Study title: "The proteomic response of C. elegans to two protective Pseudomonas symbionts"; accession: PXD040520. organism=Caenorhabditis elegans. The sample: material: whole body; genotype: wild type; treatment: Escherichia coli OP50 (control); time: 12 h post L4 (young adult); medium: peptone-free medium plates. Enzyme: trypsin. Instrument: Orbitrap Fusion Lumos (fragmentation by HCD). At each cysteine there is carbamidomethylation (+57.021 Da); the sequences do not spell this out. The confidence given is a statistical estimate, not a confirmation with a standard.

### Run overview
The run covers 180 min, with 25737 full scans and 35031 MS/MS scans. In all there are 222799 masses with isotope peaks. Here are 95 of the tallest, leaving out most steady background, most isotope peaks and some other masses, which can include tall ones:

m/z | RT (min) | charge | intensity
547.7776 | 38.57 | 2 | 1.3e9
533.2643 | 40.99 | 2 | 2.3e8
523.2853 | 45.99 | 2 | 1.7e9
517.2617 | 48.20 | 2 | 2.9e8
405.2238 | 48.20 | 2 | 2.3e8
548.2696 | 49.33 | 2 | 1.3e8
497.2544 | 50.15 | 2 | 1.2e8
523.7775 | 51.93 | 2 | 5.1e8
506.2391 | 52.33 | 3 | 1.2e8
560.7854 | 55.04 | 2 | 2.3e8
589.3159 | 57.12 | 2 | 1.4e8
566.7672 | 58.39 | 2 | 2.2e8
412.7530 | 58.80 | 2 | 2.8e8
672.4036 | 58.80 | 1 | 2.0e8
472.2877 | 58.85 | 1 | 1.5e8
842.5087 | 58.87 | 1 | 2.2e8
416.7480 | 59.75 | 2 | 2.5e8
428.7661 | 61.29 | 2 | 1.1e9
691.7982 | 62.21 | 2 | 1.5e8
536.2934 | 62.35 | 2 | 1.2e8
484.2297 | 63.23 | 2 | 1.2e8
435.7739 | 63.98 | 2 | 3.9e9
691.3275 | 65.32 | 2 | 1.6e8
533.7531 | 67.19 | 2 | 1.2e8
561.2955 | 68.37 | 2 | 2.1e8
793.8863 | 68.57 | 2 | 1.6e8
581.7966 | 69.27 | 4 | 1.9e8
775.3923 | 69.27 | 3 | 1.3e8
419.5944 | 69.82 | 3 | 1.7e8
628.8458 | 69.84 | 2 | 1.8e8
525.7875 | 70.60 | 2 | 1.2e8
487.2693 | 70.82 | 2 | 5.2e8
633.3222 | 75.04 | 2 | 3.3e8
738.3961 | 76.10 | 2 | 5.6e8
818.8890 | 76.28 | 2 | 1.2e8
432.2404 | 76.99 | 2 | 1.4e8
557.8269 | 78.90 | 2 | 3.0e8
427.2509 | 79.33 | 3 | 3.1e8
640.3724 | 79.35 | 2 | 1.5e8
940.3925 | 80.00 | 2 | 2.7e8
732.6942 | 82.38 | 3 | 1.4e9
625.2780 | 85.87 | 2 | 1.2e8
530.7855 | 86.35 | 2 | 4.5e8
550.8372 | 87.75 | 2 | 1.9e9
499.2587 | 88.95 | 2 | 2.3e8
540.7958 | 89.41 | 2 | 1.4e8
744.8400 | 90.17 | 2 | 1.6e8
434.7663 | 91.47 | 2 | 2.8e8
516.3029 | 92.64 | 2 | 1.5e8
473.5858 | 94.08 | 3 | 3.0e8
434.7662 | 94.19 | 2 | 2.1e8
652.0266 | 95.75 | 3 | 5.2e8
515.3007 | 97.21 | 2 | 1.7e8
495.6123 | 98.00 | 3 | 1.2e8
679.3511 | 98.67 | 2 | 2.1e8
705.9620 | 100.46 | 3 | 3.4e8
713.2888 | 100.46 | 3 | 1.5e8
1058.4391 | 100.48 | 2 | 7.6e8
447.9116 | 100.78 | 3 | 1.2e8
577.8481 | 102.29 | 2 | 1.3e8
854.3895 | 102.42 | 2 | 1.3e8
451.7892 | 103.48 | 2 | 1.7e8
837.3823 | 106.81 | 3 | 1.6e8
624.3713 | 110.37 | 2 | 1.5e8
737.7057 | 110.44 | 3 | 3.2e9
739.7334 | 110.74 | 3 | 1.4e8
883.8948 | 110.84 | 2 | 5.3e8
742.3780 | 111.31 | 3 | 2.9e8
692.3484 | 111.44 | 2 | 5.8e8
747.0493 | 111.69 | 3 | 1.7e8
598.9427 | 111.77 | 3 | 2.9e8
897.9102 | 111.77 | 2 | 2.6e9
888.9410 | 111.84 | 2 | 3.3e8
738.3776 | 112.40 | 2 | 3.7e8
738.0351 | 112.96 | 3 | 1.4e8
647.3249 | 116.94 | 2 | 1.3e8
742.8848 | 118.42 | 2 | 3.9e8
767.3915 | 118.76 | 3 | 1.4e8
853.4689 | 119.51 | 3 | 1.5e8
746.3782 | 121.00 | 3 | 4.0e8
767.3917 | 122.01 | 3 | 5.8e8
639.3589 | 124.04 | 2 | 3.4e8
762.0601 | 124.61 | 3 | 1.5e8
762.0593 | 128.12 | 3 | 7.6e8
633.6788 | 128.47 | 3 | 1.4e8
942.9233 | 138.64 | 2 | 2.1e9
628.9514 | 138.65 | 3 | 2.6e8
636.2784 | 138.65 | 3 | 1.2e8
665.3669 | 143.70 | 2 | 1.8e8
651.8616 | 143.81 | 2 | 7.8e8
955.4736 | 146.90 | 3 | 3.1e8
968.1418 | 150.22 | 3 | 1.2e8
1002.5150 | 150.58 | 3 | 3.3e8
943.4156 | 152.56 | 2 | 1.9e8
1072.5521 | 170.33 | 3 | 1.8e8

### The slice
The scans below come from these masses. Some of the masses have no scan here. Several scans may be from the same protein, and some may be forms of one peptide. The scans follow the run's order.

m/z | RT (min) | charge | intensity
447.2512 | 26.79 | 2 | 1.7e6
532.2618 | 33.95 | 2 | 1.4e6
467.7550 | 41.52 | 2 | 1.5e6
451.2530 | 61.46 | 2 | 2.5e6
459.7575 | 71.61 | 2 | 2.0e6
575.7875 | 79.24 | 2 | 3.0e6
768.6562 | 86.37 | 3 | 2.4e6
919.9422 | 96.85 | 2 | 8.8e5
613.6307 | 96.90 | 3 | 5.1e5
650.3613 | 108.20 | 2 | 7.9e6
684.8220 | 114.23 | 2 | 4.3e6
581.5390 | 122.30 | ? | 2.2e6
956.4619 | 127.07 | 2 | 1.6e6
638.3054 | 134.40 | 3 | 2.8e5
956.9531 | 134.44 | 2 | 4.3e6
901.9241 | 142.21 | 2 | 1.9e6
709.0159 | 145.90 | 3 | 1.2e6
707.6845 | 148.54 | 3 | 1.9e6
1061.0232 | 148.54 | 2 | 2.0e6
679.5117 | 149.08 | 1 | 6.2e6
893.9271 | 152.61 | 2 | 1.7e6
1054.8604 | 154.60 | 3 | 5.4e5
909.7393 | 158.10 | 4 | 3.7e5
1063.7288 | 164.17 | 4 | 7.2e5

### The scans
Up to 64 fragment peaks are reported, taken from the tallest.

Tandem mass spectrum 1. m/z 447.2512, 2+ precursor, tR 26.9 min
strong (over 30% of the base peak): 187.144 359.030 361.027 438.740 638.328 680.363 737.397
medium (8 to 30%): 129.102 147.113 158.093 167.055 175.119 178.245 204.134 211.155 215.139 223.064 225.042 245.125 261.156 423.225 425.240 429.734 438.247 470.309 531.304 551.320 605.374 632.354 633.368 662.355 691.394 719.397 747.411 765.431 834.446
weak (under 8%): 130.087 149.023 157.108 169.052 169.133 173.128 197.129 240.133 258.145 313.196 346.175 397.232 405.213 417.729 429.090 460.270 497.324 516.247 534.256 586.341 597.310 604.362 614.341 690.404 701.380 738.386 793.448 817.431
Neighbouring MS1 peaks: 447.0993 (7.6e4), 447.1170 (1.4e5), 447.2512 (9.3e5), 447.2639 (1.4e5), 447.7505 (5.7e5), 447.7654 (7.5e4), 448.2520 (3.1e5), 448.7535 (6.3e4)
Assignments:
y(1) +R	175.119
y(6)	638.328
y(7) +V	737.397
b(3) +RVG	313.196
b(4) +F	460.270
b(5) +A	531.304
b(6) +T	632.354
b(7) +S	719.397
y(1)-H2O	157.108
y(1)-NH3	158.093
y(2)-NH3	245.125
y(3)-NH3	346.175
b(6)-H2O	614.341
b(7)-H2O	701.380
a(6)	604.362
a(7)	691.394
precursor-H2O²⁺	438.247
precursor-NH3²⁺	438.740
Peptide: RVGFATSR
Probability: 0.99
Probable co-eluting peptide: TIEKFEK/2 at m/z 447.75, with y(1) 147.113, b(2) 215.139, y(3) 423.225, y(4) 551.320, y(5) 680.363, y(6) 793.448

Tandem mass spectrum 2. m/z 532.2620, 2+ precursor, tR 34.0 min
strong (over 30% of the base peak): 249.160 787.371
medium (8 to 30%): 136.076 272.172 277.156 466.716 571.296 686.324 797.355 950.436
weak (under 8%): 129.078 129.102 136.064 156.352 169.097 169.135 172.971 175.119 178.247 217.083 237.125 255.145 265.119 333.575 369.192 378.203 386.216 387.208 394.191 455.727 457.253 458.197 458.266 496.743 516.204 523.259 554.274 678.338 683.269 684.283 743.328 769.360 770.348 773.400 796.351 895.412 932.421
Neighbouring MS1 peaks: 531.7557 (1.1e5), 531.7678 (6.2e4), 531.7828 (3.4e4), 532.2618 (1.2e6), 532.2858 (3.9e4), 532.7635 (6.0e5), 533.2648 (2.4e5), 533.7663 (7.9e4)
Assignments:
y(1) +R	175.119
y(2) +P	272.172
y(3) +N	386.216
y(4) +A	457.253
y(5) +N	571.296
y(6) +D	686.324
y(7) +T	787.371
y(7)²⁺	394.191
y(8) +Y	950.436
b(2) +LY	277.156
b(3) +T	378.203
y(2)-NH3	255.145
y(3)-NH3	369.192
y(5)-NH3	554.274
y(7)-H2O	769.360
y(7)-NH3	770.348
y(8)-H2O	932.421
y(8)-H2O²⁺	466.716
a(2)	249.160
precursor-H2O²⁺	523.259
int. TD	217.083
int. YT-CO	237.125
int. YT	265.119
immonium Y	136.076
Peptide: LYTDNANPR
Probability: 0.99

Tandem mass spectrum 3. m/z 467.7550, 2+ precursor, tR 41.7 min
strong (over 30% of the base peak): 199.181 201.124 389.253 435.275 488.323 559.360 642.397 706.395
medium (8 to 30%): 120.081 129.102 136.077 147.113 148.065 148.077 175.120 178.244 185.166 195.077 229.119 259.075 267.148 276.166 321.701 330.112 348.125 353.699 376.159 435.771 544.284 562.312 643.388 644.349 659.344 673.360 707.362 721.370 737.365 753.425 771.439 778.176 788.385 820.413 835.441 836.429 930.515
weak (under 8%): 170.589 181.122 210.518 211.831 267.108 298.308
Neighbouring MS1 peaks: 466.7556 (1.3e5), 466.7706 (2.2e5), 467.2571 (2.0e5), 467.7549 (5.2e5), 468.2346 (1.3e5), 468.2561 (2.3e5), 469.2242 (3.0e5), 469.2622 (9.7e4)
Assignments:
y(1) +R	175.120
y(2) +T	276.166
y(3) +L	389.253
y(4) +V	488.323
y(5) +A	559.360
y(6) +M(+15.99)	706.395
y(6)²⁺	353.699
y(7) +E	835.441
b(2) +VE	229.119
b(3) +M(+15.99)	376.159
b(6) +AVL	659.344
y(6)-CH4SO	642.397
y(6)-CH4SO²⁺	321.701
y(7)-CH4SO	771.439
a(2)	201.124
int. EM(+15.99)A-H2O	330.112
int. EM(+15.99)A	348.125
Peptide: VEM(+15.99)AVLTR
Probability: 0.99

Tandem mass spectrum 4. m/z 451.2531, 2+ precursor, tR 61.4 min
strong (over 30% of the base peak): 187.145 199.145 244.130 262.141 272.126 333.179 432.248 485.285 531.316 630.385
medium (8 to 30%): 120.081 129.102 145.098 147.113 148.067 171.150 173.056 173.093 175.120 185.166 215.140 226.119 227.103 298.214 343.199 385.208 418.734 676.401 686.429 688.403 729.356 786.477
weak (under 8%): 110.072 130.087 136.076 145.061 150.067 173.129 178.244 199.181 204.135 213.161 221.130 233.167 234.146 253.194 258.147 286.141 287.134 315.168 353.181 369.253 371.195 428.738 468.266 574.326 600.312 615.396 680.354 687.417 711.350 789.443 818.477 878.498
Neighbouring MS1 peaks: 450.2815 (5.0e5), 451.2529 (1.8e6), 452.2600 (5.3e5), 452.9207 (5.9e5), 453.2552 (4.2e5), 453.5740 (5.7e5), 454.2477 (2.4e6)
Assignments:
y(1) +K	147.113
y(2) +D	262.141
y(3) +A	333.179
y(4) +V	432.248
y(5) +V	531.316
y(6) +V	630.385
y(8) +GV	786.477
b(2) +N(+0.98)G	173.056
b(3) +V	272.126
b(4) +V	371.195
y(1)-H2O	129.102
y(1)-NH3	130.087
y(3)-H2O	315.168
b(4)-H2O	353.181
a(2)	145.061
a(3)	244.130
a(4)	343.199
int. VV-CO	171.150
int. VV	199.145
int. VAD	286.141
int. VVV	298.214
int. VVVA	369.253
int. VVAD	385.208
Peptide: N(+0.98)GVVVVADK
Probability: 0.99

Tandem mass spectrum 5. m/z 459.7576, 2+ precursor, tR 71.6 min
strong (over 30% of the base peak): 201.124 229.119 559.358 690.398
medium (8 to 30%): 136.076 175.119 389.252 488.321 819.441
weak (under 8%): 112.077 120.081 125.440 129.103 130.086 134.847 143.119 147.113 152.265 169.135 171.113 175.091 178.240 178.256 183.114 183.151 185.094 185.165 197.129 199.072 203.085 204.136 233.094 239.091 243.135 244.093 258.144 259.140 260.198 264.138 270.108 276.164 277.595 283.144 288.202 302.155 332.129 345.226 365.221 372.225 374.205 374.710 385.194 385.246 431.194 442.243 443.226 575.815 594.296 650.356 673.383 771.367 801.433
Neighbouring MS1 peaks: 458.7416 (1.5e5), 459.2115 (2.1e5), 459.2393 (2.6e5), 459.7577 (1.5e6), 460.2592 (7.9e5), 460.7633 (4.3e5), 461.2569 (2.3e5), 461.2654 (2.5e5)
Against scan 3, the neutral mass is about 15.99 Da lighter. Shared peaks include that scan's b(2), y(1), y(2), y(3), y(4) and y(5). Moved by the same mass: that scan's y(6) to 690.398, y(7) to 819.441.
Assignments:
y(1) +R	175.119
y(2) +T	276.164
y(3) +L	389.252
y(4) +V	488.321
y(5) +A	559.358
y(6) +M	690.398
y(7) +E	819.441
b(2) +VE	229.119
b(4) +MA	431.194
y(2)-NH3	259.140
y(3)-NH3	372.225
y(7)-H2O	801.433
a(2)	201.124
int. AV-CO	143.119
int. AV	171.113
int. MA-CO	175.091
int. MA	203.085
int. MAV	302.155
int. EMA	332.129
int. AVLT	385.246
Peptide: VEMAVLTR
Probability: 0.99

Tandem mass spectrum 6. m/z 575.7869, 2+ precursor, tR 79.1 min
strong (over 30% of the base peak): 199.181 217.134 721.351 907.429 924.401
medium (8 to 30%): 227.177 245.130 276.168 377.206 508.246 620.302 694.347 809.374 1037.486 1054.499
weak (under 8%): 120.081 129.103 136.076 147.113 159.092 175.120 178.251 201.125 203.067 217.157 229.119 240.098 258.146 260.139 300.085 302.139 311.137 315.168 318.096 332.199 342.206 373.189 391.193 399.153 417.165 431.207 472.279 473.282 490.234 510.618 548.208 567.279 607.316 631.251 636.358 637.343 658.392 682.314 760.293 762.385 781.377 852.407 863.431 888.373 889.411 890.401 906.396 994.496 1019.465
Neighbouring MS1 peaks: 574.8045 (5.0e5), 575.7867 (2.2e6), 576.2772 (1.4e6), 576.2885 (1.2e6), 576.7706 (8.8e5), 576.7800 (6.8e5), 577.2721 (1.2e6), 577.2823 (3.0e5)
Assignments:
y(1) +K	147.113
y(3) +TE	377.206
y(4) +M	508.246
y(5) +V	607.316
y(6) +S	694.347
y(7) +D	809.374
y(8) +D	924.401
y(9) +L	1037.486
b(2) +LL	227.177
b(3) +D	342.206
y(1)-H2O	129.103
y(2)-H2O	258.146
y(4)-H2O	490.234
y(8)-H2O	906.396
a(2)	199.181
precursor-NH3²⁺	567.279
int. LD-CO	201.125
int. DS	203.067
int. LD	229.119
int. DDS-H2O	300.085
int. DDS	318.096
int. DDSV	417.165
Peptide: LLDDSVMTEK
Probability: 0.99

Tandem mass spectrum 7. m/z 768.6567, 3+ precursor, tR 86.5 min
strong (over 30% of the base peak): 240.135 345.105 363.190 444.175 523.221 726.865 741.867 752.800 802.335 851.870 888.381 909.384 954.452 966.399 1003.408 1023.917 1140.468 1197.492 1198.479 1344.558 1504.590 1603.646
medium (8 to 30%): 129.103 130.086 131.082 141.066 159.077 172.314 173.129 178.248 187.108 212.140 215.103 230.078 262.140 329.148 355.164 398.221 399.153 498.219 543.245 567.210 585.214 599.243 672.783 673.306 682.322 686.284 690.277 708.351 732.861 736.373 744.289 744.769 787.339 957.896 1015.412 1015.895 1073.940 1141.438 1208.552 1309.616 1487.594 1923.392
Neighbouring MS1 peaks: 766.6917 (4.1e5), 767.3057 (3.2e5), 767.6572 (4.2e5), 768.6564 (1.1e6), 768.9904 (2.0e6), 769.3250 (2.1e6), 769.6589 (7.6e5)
Assignments:
y(2) +DK	262.140
y(3) +T	363.190
y(4) +C	523.221
y(5) +Y	686.284
y(6) +T	787.339
y(7) +T	888.381
y(8) +D	1003.408
y(9) +H	1140.468
y(10) +G	1197.492
y(10)²⁺	599.243
y(11) +F	1344.558
y(11)²⁺	672.783
y(12) +C	1504.590
y(12)²⁺	752.800
y(13) +V	1603.646
y(13)²⁺	802.335
y(14)²⁺ +V	851.870
y(15)²⁺ +D	909.384
y(16)²⁺ +N	966.399
y(17)²⁺ +D	1023.917
b(2) +GT	159.077
y(1)-H2O	129.103
y(1)-NH3	130.086
y(12)-NH3²⁺	744.289
y(16)-NH3²⁺	957.896
y(17)-NH3²⁺	1015.412
b(2)-H2O	141.066
b(3)-H2O	240.135
b(4)-H2O	355.164
b(6)-NH3	585.214
a(2)	131.082
int. VD-CO	187.108
int. VD	215.103
int. DN	230.078
int. VDN	329.148
int. DND	345.105
int. VDND	444.175
Peptide: GTVDNDVVCFGHDTTYCTDK
Probability: 0.99

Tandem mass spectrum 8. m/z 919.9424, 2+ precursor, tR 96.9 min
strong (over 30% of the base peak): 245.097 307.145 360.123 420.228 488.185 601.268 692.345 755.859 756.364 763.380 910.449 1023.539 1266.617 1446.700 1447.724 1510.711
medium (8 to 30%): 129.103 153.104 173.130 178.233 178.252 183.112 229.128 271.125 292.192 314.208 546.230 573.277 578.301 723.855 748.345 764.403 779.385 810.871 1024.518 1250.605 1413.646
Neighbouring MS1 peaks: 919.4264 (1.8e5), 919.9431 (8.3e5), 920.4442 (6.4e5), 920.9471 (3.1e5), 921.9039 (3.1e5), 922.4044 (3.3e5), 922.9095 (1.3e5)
Assignments:
y(2) +CK	307.145
y(3) +I	420.228
y(5) +SA	578.301
y(6) +N	692.345
y(7) +A	763.380
y(8) +F	910.449
y(9) +I	1023.539
y(11) +DQ	1266.617
y(12) +M(+15.99)	1413.646
y(13) +P	1510.711
y(13)²⁺	755.859
b(5)	573.277
y(1)-H2O	129.103
y(13)-CH4SO²⁺	723.855
b(2)-H2O	183.112
a(2)	173.130
int. PM(+15.99)	245.097
int. PM(+15.99)D	360.123
int. QPM(+15.99)D	488.185
int. PM(+15.99)DQI	601.268
y(13)²⁺ 13C	756.364
Peptide: ISQPM(+15.99)DQIFANSAICK
Probability: 0.99

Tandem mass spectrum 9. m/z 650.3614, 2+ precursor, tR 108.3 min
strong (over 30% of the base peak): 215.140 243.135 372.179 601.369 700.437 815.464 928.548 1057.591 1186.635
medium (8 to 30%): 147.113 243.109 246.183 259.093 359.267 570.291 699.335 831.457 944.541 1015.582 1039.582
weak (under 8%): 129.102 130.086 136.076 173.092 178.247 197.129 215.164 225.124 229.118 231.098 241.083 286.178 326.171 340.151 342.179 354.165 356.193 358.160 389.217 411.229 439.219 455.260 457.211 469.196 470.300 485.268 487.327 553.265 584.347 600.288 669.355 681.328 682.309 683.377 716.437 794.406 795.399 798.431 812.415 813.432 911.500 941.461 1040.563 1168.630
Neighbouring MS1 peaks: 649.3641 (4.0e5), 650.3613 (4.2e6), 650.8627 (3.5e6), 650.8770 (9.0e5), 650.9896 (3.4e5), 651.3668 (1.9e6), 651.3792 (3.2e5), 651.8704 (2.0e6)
Assignments:
y(1) +K	147.113
y(2) +V	246.183
y(3) +L	359.267
y(4) +Q	487.327
y(5) +N	601.369
y(6) +V	700.437
y(7) +D	815.464
y(8) +L	928.548
y(9) +E	1057.591
y(10) +E	1186.635
b(2) +IE	243.135
b(3) +E	372.179
b(5) +LD	600.288
b(8) +VNQ	941.461
y(1)-H2O	129.102
y(1)-NH3	130.086
y(4)-NH3	470.300
y(5)-NH3	584.347
y(7)-NH3	798.431
y(9)-H2O	1039.582
y(9)-NH3	1040.563
y(10)-H2O	1168.630
b(2)-H2O	225.124
b(3)-H2O	354.165
b(7)-H2O	795.399
a(2)	215.140
int. LD	229.118
int. EE-CO	231.098
int. EE-H2O	241.083
int. NQ	243.109
int. EE	259.093
int. ELD-H2O	340.151
int. VNQ	342.179
int. NQL	356.193
int. ELD	358.160
int. VNQL	455.260
Peptide: IEELDVNQLVK
Probability: 0.99

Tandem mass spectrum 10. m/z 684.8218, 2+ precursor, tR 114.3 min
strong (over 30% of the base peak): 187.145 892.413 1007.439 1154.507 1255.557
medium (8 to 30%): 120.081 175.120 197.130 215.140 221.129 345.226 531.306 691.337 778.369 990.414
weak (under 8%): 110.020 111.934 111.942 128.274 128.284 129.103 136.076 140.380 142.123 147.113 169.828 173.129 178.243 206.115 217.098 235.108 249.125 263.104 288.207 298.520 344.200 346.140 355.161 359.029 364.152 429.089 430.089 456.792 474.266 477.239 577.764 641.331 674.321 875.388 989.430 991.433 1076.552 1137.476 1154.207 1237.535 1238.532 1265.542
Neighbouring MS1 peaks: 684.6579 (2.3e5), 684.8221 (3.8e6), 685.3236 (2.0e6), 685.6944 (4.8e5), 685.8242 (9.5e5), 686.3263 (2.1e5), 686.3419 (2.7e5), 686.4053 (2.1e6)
Assignments:
y(1) +R	175.120
y(2) +L	288.207
y(3) +G	345.226
y(4) +W	531.306
y(5) +C	691.337
y(6) +S	778.369
y(7) +N	892.413
y(8) +D	1007.439
y(9) +F	1154.507
y(9)²⁺	577.764
y(10) +T	1255.557
b(2) +IT	215.140
b(4) +FD	477.239
y(7)-NH3	875.388
y(8)-H2O	989.430
y(8)-NH3	990.414
y(9)-NH3	1137.476
y(10)-NH3	1238.532
b(2)-H2O	197.130
b(3)-H2O	344.200
a(2)	187.145
int. TF-CO	221.129
int. FD-CO	235.108
int. TF	249.125
int. FD	263.104
int. TFD-H2O	346.140
int. TFD	364.152
immonium F	120.081
Peptide: ITFDNSCWGLR
Probability: 0.99

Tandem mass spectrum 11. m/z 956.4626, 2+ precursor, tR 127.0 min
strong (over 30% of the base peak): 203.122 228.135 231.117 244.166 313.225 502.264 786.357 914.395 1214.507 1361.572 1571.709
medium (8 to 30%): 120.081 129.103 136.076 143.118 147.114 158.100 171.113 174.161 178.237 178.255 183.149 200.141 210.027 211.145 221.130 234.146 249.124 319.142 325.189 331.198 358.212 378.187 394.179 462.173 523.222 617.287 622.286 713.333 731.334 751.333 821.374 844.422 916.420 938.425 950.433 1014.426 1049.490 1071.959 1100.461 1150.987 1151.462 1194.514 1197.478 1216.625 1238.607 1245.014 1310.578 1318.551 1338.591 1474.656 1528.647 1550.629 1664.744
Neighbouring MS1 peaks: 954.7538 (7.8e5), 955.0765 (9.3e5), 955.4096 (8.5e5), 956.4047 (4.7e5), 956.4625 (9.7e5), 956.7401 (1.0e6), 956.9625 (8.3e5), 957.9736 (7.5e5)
Assignments:
y(1) +K	147.114
y(2) +S	234.146
y(3) +C	394.179
y(4) +E	523.222
y(5) +V	622.286
y(6) +E	751.333
y(7) +Y	914.395
y(9) +GE	1100.461
y(10) +N	1214.507
y(11) +F	1361.572
y(12) +L	1474.656
y(13) +P	1571.709
y(13)²⁺	786.357
b(2) +IG	171.113
b(3) +G	228.135
y(1)-H2O	129.103
y(10)-NH3	1197.478
a(2)	143.118
a(3)	200.141
int. IP-CO	183.149
int. IP	211.145
int. FNG	319.142
int. GGIP	325.189
int. PLF	358.212
immonium F	120.081
immonium Y	136.076
Peptide: IGGIPLFNGEYEVECSK
Probability: 0.99

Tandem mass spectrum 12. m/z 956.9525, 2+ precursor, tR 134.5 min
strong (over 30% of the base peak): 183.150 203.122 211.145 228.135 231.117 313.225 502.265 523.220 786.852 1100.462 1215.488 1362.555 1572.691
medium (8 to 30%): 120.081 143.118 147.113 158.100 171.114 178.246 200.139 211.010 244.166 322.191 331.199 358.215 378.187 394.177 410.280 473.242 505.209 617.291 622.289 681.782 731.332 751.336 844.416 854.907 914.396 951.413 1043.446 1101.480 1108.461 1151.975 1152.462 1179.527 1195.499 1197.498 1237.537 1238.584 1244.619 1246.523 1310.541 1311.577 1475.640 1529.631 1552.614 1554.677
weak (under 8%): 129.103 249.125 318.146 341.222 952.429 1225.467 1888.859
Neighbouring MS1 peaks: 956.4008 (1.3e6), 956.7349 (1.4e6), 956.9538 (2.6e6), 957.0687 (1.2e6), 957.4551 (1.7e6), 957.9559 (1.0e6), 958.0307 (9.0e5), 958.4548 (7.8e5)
Compared with scan 11, this peptide measures about 0.98 Da heavier. The peaks in common include that scan's b(3), y(1), y(3), y(4), y(5), y(6), y(7) and y(9). Shifted by that mass, divided by the ion's charge: that scan's y(10) to 1215.488, y(11) to 1362.555, y(12) to 1475.640, y(13) to 1572.691, y(13)²⁺ to 786.852.
Assignments:
y(1) +K	147.113
y(3) +CS	394.177
y(4) +E	523.220
y(5) +V	622.289
y(6) +E	751.336
y(7) +Y	914.396
y(8) +E	1043.446
y(9) +G	1100.462
y(10) +N(+0.98)	1215.488
y(11) +F	1362.555
y(11)²⁺	681.782
y(12) +L	1475.640
y(13) +P	1572.691
y(13)²⁺	786.852
b(2) +IG	171.114
b(3) +G	228.135
b(4) +I	341.222
y(1)-H2O	129.103
y(4)-H2O	505.209
y(13)-H2O	1554.677
a(2)	143.118
a(3)	200.139
a(4)	313.225
int. IP-CO	183.150
int. IP	211.145
int. PLF	358.215
int. PLFN(+0.98)	473.242
immonium F	120.081
Peptide: IGGIPLFN(+0.98)GEYEVECSK
Probability: 0.99

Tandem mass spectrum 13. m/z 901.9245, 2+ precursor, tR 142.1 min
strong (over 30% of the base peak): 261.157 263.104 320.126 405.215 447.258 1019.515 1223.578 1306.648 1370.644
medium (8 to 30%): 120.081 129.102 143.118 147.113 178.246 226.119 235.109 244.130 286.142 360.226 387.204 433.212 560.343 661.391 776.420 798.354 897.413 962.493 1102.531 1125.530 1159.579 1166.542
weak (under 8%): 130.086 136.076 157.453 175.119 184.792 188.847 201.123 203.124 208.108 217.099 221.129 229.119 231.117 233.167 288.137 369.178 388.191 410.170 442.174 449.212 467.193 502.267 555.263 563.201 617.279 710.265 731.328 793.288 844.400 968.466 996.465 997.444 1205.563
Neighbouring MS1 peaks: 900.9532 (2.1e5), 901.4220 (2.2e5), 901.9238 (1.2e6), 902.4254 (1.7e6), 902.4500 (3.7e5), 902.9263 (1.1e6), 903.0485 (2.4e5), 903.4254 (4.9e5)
Assignments:
y(1) +K	147.113
y(2) +N	261.157
y(3) +V	360.226
y(4) +S	447.258
y(5) +I	560.343
y(6) +T	661.391
y(7) +D	776.420
y(8) +W	962.493
y(9) +G	1019.515
y(10) +M(+15.99)	1166.542
y(11) +G	1223.578
y(12) +F	1370.644
b(2) +FD	263.104
b(3) +G	320.126
b(4) +I	433.212
y(1)-H2O	129.102
y(1)-NH3	130.086
y(2)-NH3	244.130
y(11)-CH4SO	1159.579
y(11)-H2O	1205.563
y(12)-CH4SO	1306.648
a(2)	235.109
a(4)	405.215
int. IS	201.123
int. DGI	286.142
immonium F	120.081
Peptide: FDGIFGM(+15.99)GWDTISVNK
Probability: 0.99

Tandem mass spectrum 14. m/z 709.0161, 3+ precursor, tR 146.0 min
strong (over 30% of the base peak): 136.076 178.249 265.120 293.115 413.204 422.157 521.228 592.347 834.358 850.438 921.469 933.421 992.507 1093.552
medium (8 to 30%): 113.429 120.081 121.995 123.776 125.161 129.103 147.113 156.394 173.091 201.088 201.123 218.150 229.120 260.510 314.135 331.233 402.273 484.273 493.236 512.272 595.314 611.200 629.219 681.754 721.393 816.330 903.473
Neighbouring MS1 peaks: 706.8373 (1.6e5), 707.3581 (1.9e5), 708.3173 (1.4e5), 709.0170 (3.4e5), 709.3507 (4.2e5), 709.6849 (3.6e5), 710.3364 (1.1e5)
Assignments:
y(1) +K	147.113
y(2) +A	218.150
y(3) +I	331.233
y(4) +A	402.273
y(5) +W(+3.99)	592.347
y(6) +E	721.393
y(7) +E	850.438
y(8) +A	921.469
y(9) +A	992.507
y(10) +T	1093.552
b(2) +YE	293.115
b(3) +E	422.157
b(4) +V	521.228
b(7) +PSE	834.358
b(8) +V	933.421
y(1)-H2O	129.103
y(2)-NH3	201.123
y(8)-H2O	903.473
b(7)-H2O	816.330
a(2)	265.120
int. TA	173.091
int. AE	201.088
int. EV	229.120
int. PSE	314.135
int. EVPS	413.204
int. PSEVV	512.272
immonium Y	136.076
Peptide: YEEVPSEVVTAAEEW(+3.99)AIAK
Probability: 0.90

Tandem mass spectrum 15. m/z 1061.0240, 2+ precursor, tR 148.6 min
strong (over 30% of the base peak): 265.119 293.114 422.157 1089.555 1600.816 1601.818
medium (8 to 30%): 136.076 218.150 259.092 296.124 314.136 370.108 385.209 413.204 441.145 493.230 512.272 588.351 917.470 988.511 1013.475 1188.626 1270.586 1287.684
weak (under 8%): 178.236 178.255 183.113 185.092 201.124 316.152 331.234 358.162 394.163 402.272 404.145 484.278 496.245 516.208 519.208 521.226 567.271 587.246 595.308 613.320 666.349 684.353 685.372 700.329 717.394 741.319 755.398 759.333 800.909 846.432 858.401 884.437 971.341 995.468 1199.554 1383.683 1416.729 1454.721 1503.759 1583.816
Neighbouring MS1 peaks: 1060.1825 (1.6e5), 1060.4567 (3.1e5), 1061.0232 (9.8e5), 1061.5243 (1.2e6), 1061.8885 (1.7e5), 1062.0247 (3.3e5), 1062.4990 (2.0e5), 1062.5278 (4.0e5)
Relative to scan 14, this peptide measures about 3.99 Da lighter. Recurring here: scan 14's b(2), b(3), b(4), y(2), y(3) and y(4). Shifted by that mass: scan 14's y(5) to 588.351, y(6) to 717.394, y(7) to 846.432, y(8) to 917.470, y(9) to 988.511.
Assignments:
y(2) +AK	218.150
y(3) +I	331.234
y(4) +A	402.272
y(5) +W	588.351
y(6) +E	717.394
y(7) +E	846.432
y(8) +A	917.470
y(9) +A	988.511
y(10) +T	1089.555
y(11) +V	1188.626
y(12) +V	1287.684
y(13) +E	1416.729
y(14) +S	1503.759
y(15) +P	1600.816
y(15)²⁺	800.909
b(2) +YE	293.114
b(3) +E	422.157
b(4) +V	521.226
y(2)-NH3	201.124
y(15)-NH3	1583.816
b(3)-H2O	404.145
a(2)	265.119
a(3)	394.163
a(4)	493.230
int. PS	185.092
int. EE	259.092
int. PSE-H2O	296.124
int. PSE	314.136
int. SEV	316.152
int. EEV	358.162
int. EVPS	413.204
int. PSEVV	512.272
int. AEEW	516.208
int. PSEVVT	613.320
immonium Y	136.076
y(15) 13C	1601.818
Peptide: YEEVPSEVVTAAEEWAIAK
Probability: 0.99

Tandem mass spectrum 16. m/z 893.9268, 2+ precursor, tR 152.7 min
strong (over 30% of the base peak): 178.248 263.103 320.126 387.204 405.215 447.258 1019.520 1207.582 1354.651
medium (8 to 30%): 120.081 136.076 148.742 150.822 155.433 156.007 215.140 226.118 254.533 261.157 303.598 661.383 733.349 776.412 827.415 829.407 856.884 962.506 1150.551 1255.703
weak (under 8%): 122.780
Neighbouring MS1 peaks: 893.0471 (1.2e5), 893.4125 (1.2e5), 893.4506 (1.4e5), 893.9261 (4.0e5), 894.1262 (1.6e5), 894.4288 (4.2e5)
Compared with scan 13, the neutral mass is about 16.00 Da lighter. Recurring here: scan 13's b(2), b(3), y(2), y(4), y(7), y(8) and y(9). Moved by the same mass: that scan's y(10) to 1150.551, y(11) to 1207.582, y(12) to 1354.651.
Assignments:
y(2) +NK	261.157
y(4) +SV	447.258
y(7) +DTI	776.412
y(8) +W	962.506
y(9) +G	1019.520
y(10) +M	1150.551
y(11) +G	1207.582
y(12) +F	1354.651
b(2) +FD	263.103
b(3) +G	320.126
int. TI	215.140
immonium F	120.081
Peptide: FDGIFGMGWDTISVNK
Probability: 0.99

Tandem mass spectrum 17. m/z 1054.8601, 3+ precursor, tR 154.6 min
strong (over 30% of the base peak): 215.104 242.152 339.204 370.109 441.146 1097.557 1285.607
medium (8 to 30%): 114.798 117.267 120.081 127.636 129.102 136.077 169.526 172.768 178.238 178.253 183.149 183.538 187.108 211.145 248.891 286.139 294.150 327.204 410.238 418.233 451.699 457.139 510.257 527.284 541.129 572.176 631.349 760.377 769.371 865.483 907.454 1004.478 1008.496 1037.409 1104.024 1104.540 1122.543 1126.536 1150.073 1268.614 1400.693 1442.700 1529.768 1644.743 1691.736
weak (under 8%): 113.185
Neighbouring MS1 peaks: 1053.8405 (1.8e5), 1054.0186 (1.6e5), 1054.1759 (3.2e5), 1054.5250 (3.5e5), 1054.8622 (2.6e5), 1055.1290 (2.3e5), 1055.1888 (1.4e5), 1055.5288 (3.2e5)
Assignments:
y(5)	631.349
y(6) +E	760.377
y(7) +F	907.454
y(8) +T	1008.496
y(9) +N	1122.543
y(10) +Y	1285.607
b(2) +DV	215.104
b(5) +LQA	527.284
b(8) +PLQ	865.483
y(1)-H2O	129.102
y(9)-H2O	1104.540
b(5)-NH3	510.257
a(2)	187.108
int. PLQ	339.204
int. LQAP	410.238
immonium F	120.081
immonium Y	136.077
Peptide: DVLQAPLQPLSENLDSGVYNTFEQDQIK isolated at M+1
Probability: 0.90

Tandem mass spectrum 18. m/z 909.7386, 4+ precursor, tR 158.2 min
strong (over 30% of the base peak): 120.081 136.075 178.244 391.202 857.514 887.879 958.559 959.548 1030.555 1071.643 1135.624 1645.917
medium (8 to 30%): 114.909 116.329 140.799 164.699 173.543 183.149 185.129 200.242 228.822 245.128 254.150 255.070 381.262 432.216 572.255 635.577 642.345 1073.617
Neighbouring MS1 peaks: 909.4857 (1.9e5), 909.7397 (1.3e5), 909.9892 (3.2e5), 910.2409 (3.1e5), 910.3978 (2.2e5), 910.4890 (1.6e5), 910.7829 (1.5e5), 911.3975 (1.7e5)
Assignments:
y(8)	857.514
y(9) +T	958.559
y(10) +L	1071.643
y(16)	1645.917
y(20)²⁺	1030.555
y(22)²⁺ +PI	1135.624
b(2) +LA	185.129
b(3)-H2O	254.150
immonium Y	136.075
Peptide: LASVVIDGTTYTSGPIDSIVDTGTSLLTGPTDVIKK isolated at M+1
Probability: 0.60

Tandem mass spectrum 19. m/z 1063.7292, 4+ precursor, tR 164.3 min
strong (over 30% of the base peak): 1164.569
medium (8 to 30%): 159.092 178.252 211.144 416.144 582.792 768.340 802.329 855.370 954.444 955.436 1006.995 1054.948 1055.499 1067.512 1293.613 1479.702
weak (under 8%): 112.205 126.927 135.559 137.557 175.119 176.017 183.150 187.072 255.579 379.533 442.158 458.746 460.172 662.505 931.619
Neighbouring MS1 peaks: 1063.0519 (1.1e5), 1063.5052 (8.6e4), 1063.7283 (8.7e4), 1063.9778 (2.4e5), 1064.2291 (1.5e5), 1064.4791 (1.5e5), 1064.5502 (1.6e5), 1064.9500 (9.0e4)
Assignments:
y(1) +R	175.119
y(5)	768.340
y(6) +S	855.370
y(7) +V	954.444
y(8) +L	1067.512
y(9) +P	1164.569
y(9)²⁺	582.792
y(10) +E	1293.613
y(11) +W	1479.702
b(2) +DA	187.072
b(4) +ND	416.144
b(8)	802.329
int. PL-CO	183.150
int. PL	211.144
immonium W	159.092
Peptide: DANDITN(+0.98)GGEITLCDTDPNHYVGNIAWEPLVSEDYWR isolated at M+1
Probability: 0.75
Close rivals: DANDITNGGEITLCDTDPNHYVGN(+0.98)IAWEPLVSEDYWR isolated at M+1 - 0.05; DANDITNGGEITLCDTDPN(+0.98)HYVGNIAWEPLVSEDYWR isolated at M+1 - 0.05

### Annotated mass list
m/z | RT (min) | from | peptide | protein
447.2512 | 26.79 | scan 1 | RVGFATSR | asp-3
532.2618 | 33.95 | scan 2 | LYTDNANPR | pas-7
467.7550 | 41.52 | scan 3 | VEM(+15.99)AVLTR | pas-3
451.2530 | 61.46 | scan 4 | N(+0.98)GVVVVADK | pas-7
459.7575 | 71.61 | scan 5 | VEMAVLTR | pas-3
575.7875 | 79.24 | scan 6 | LLDDSVMTEK | pas-3
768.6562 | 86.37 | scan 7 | GTVDNDVVCFGHDTTYCTDK | asp-3
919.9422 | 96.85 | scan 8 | ISQPM(+15.99)DQIFANSAICK | asp-3
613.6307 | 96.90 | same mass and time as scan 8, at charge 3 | ISQPM(+15.99)DQIFANSAICK | asp-3
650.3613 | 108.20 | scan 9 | IEELDVNQLVK | pas-7
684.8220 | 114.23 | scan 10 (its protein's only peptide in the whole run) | ITFDNSCWGLR | nspg-7.1 (rests on one peptide)
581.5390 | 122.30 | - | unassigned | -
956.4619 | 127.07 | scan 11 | IGGIPLFNGEYEVECSK | asp-3
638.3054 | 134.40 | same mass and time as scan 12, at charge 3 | IGGIPLFN(+0.98)GEYEVECSK | asp-3
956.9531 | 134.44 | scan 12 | IGGIPLFN(+0.98)GEYEVECSK | asp-3
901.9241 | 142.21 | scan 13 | FDGIFGM(+15.99)GWDTISVNK | asp-3
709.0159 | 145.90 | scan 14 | YEEVPSEVVTAAEEW(+3.99)AIAK | pas-7
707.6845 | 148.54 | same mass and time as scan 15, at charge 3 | YEEVPSEVVTAAEEWAIAK | pas-7
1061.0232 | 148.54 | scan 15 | YEEVPSEVVTAAEEWAIAK | pas-7
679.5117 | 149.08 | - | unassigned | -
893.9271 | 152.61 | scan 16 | FDGIFGMGWDTISVNK | asp-3
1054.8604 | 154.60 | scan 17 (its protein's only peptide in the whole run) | DVLQAPLQPLSENLDSGVYNTFEQDQIK isolated at M+1 | prmt-5 (rests on one peptide)
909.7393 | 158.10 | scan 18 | LASVVIDGTTYTSGPIDSIVDTGTSLLTGPTDVIKK isolated at M+1 (uncertain) | asp-3, if the peptide is right
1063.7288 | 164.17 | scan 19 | DANDITN(+0.98)GGEITLCDTDPNHYVGNIAWEPLVSEDYWR isolated at M+1 (uncertain) | asp-3

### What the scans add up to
- Scans 1, 7, 8, 11, 12, 13, 16 and 19: 6 peptides of Aspartic protease 3 (asp-3, P55956). These scans cover residues 139-158, 178-209, 220-256, 299-315 and 388-395 of its 398 residues. Scan 18 may belong here too.
- Scans 2, 4, 9, 14 and 15: 4 peptides of Proteasome subunit alpha type-3 (pas-7, Q09583). These scans cover residues 44-52, 58-66, 181-191 and 224-242 of its 250 residues.
- Scans 3, 5 and 6: 2 peptides of Proteasome subunit alpha type-4 (pas-3, Q9N599). These scans cover residues 55-64 and 208-215 of its 250 residues.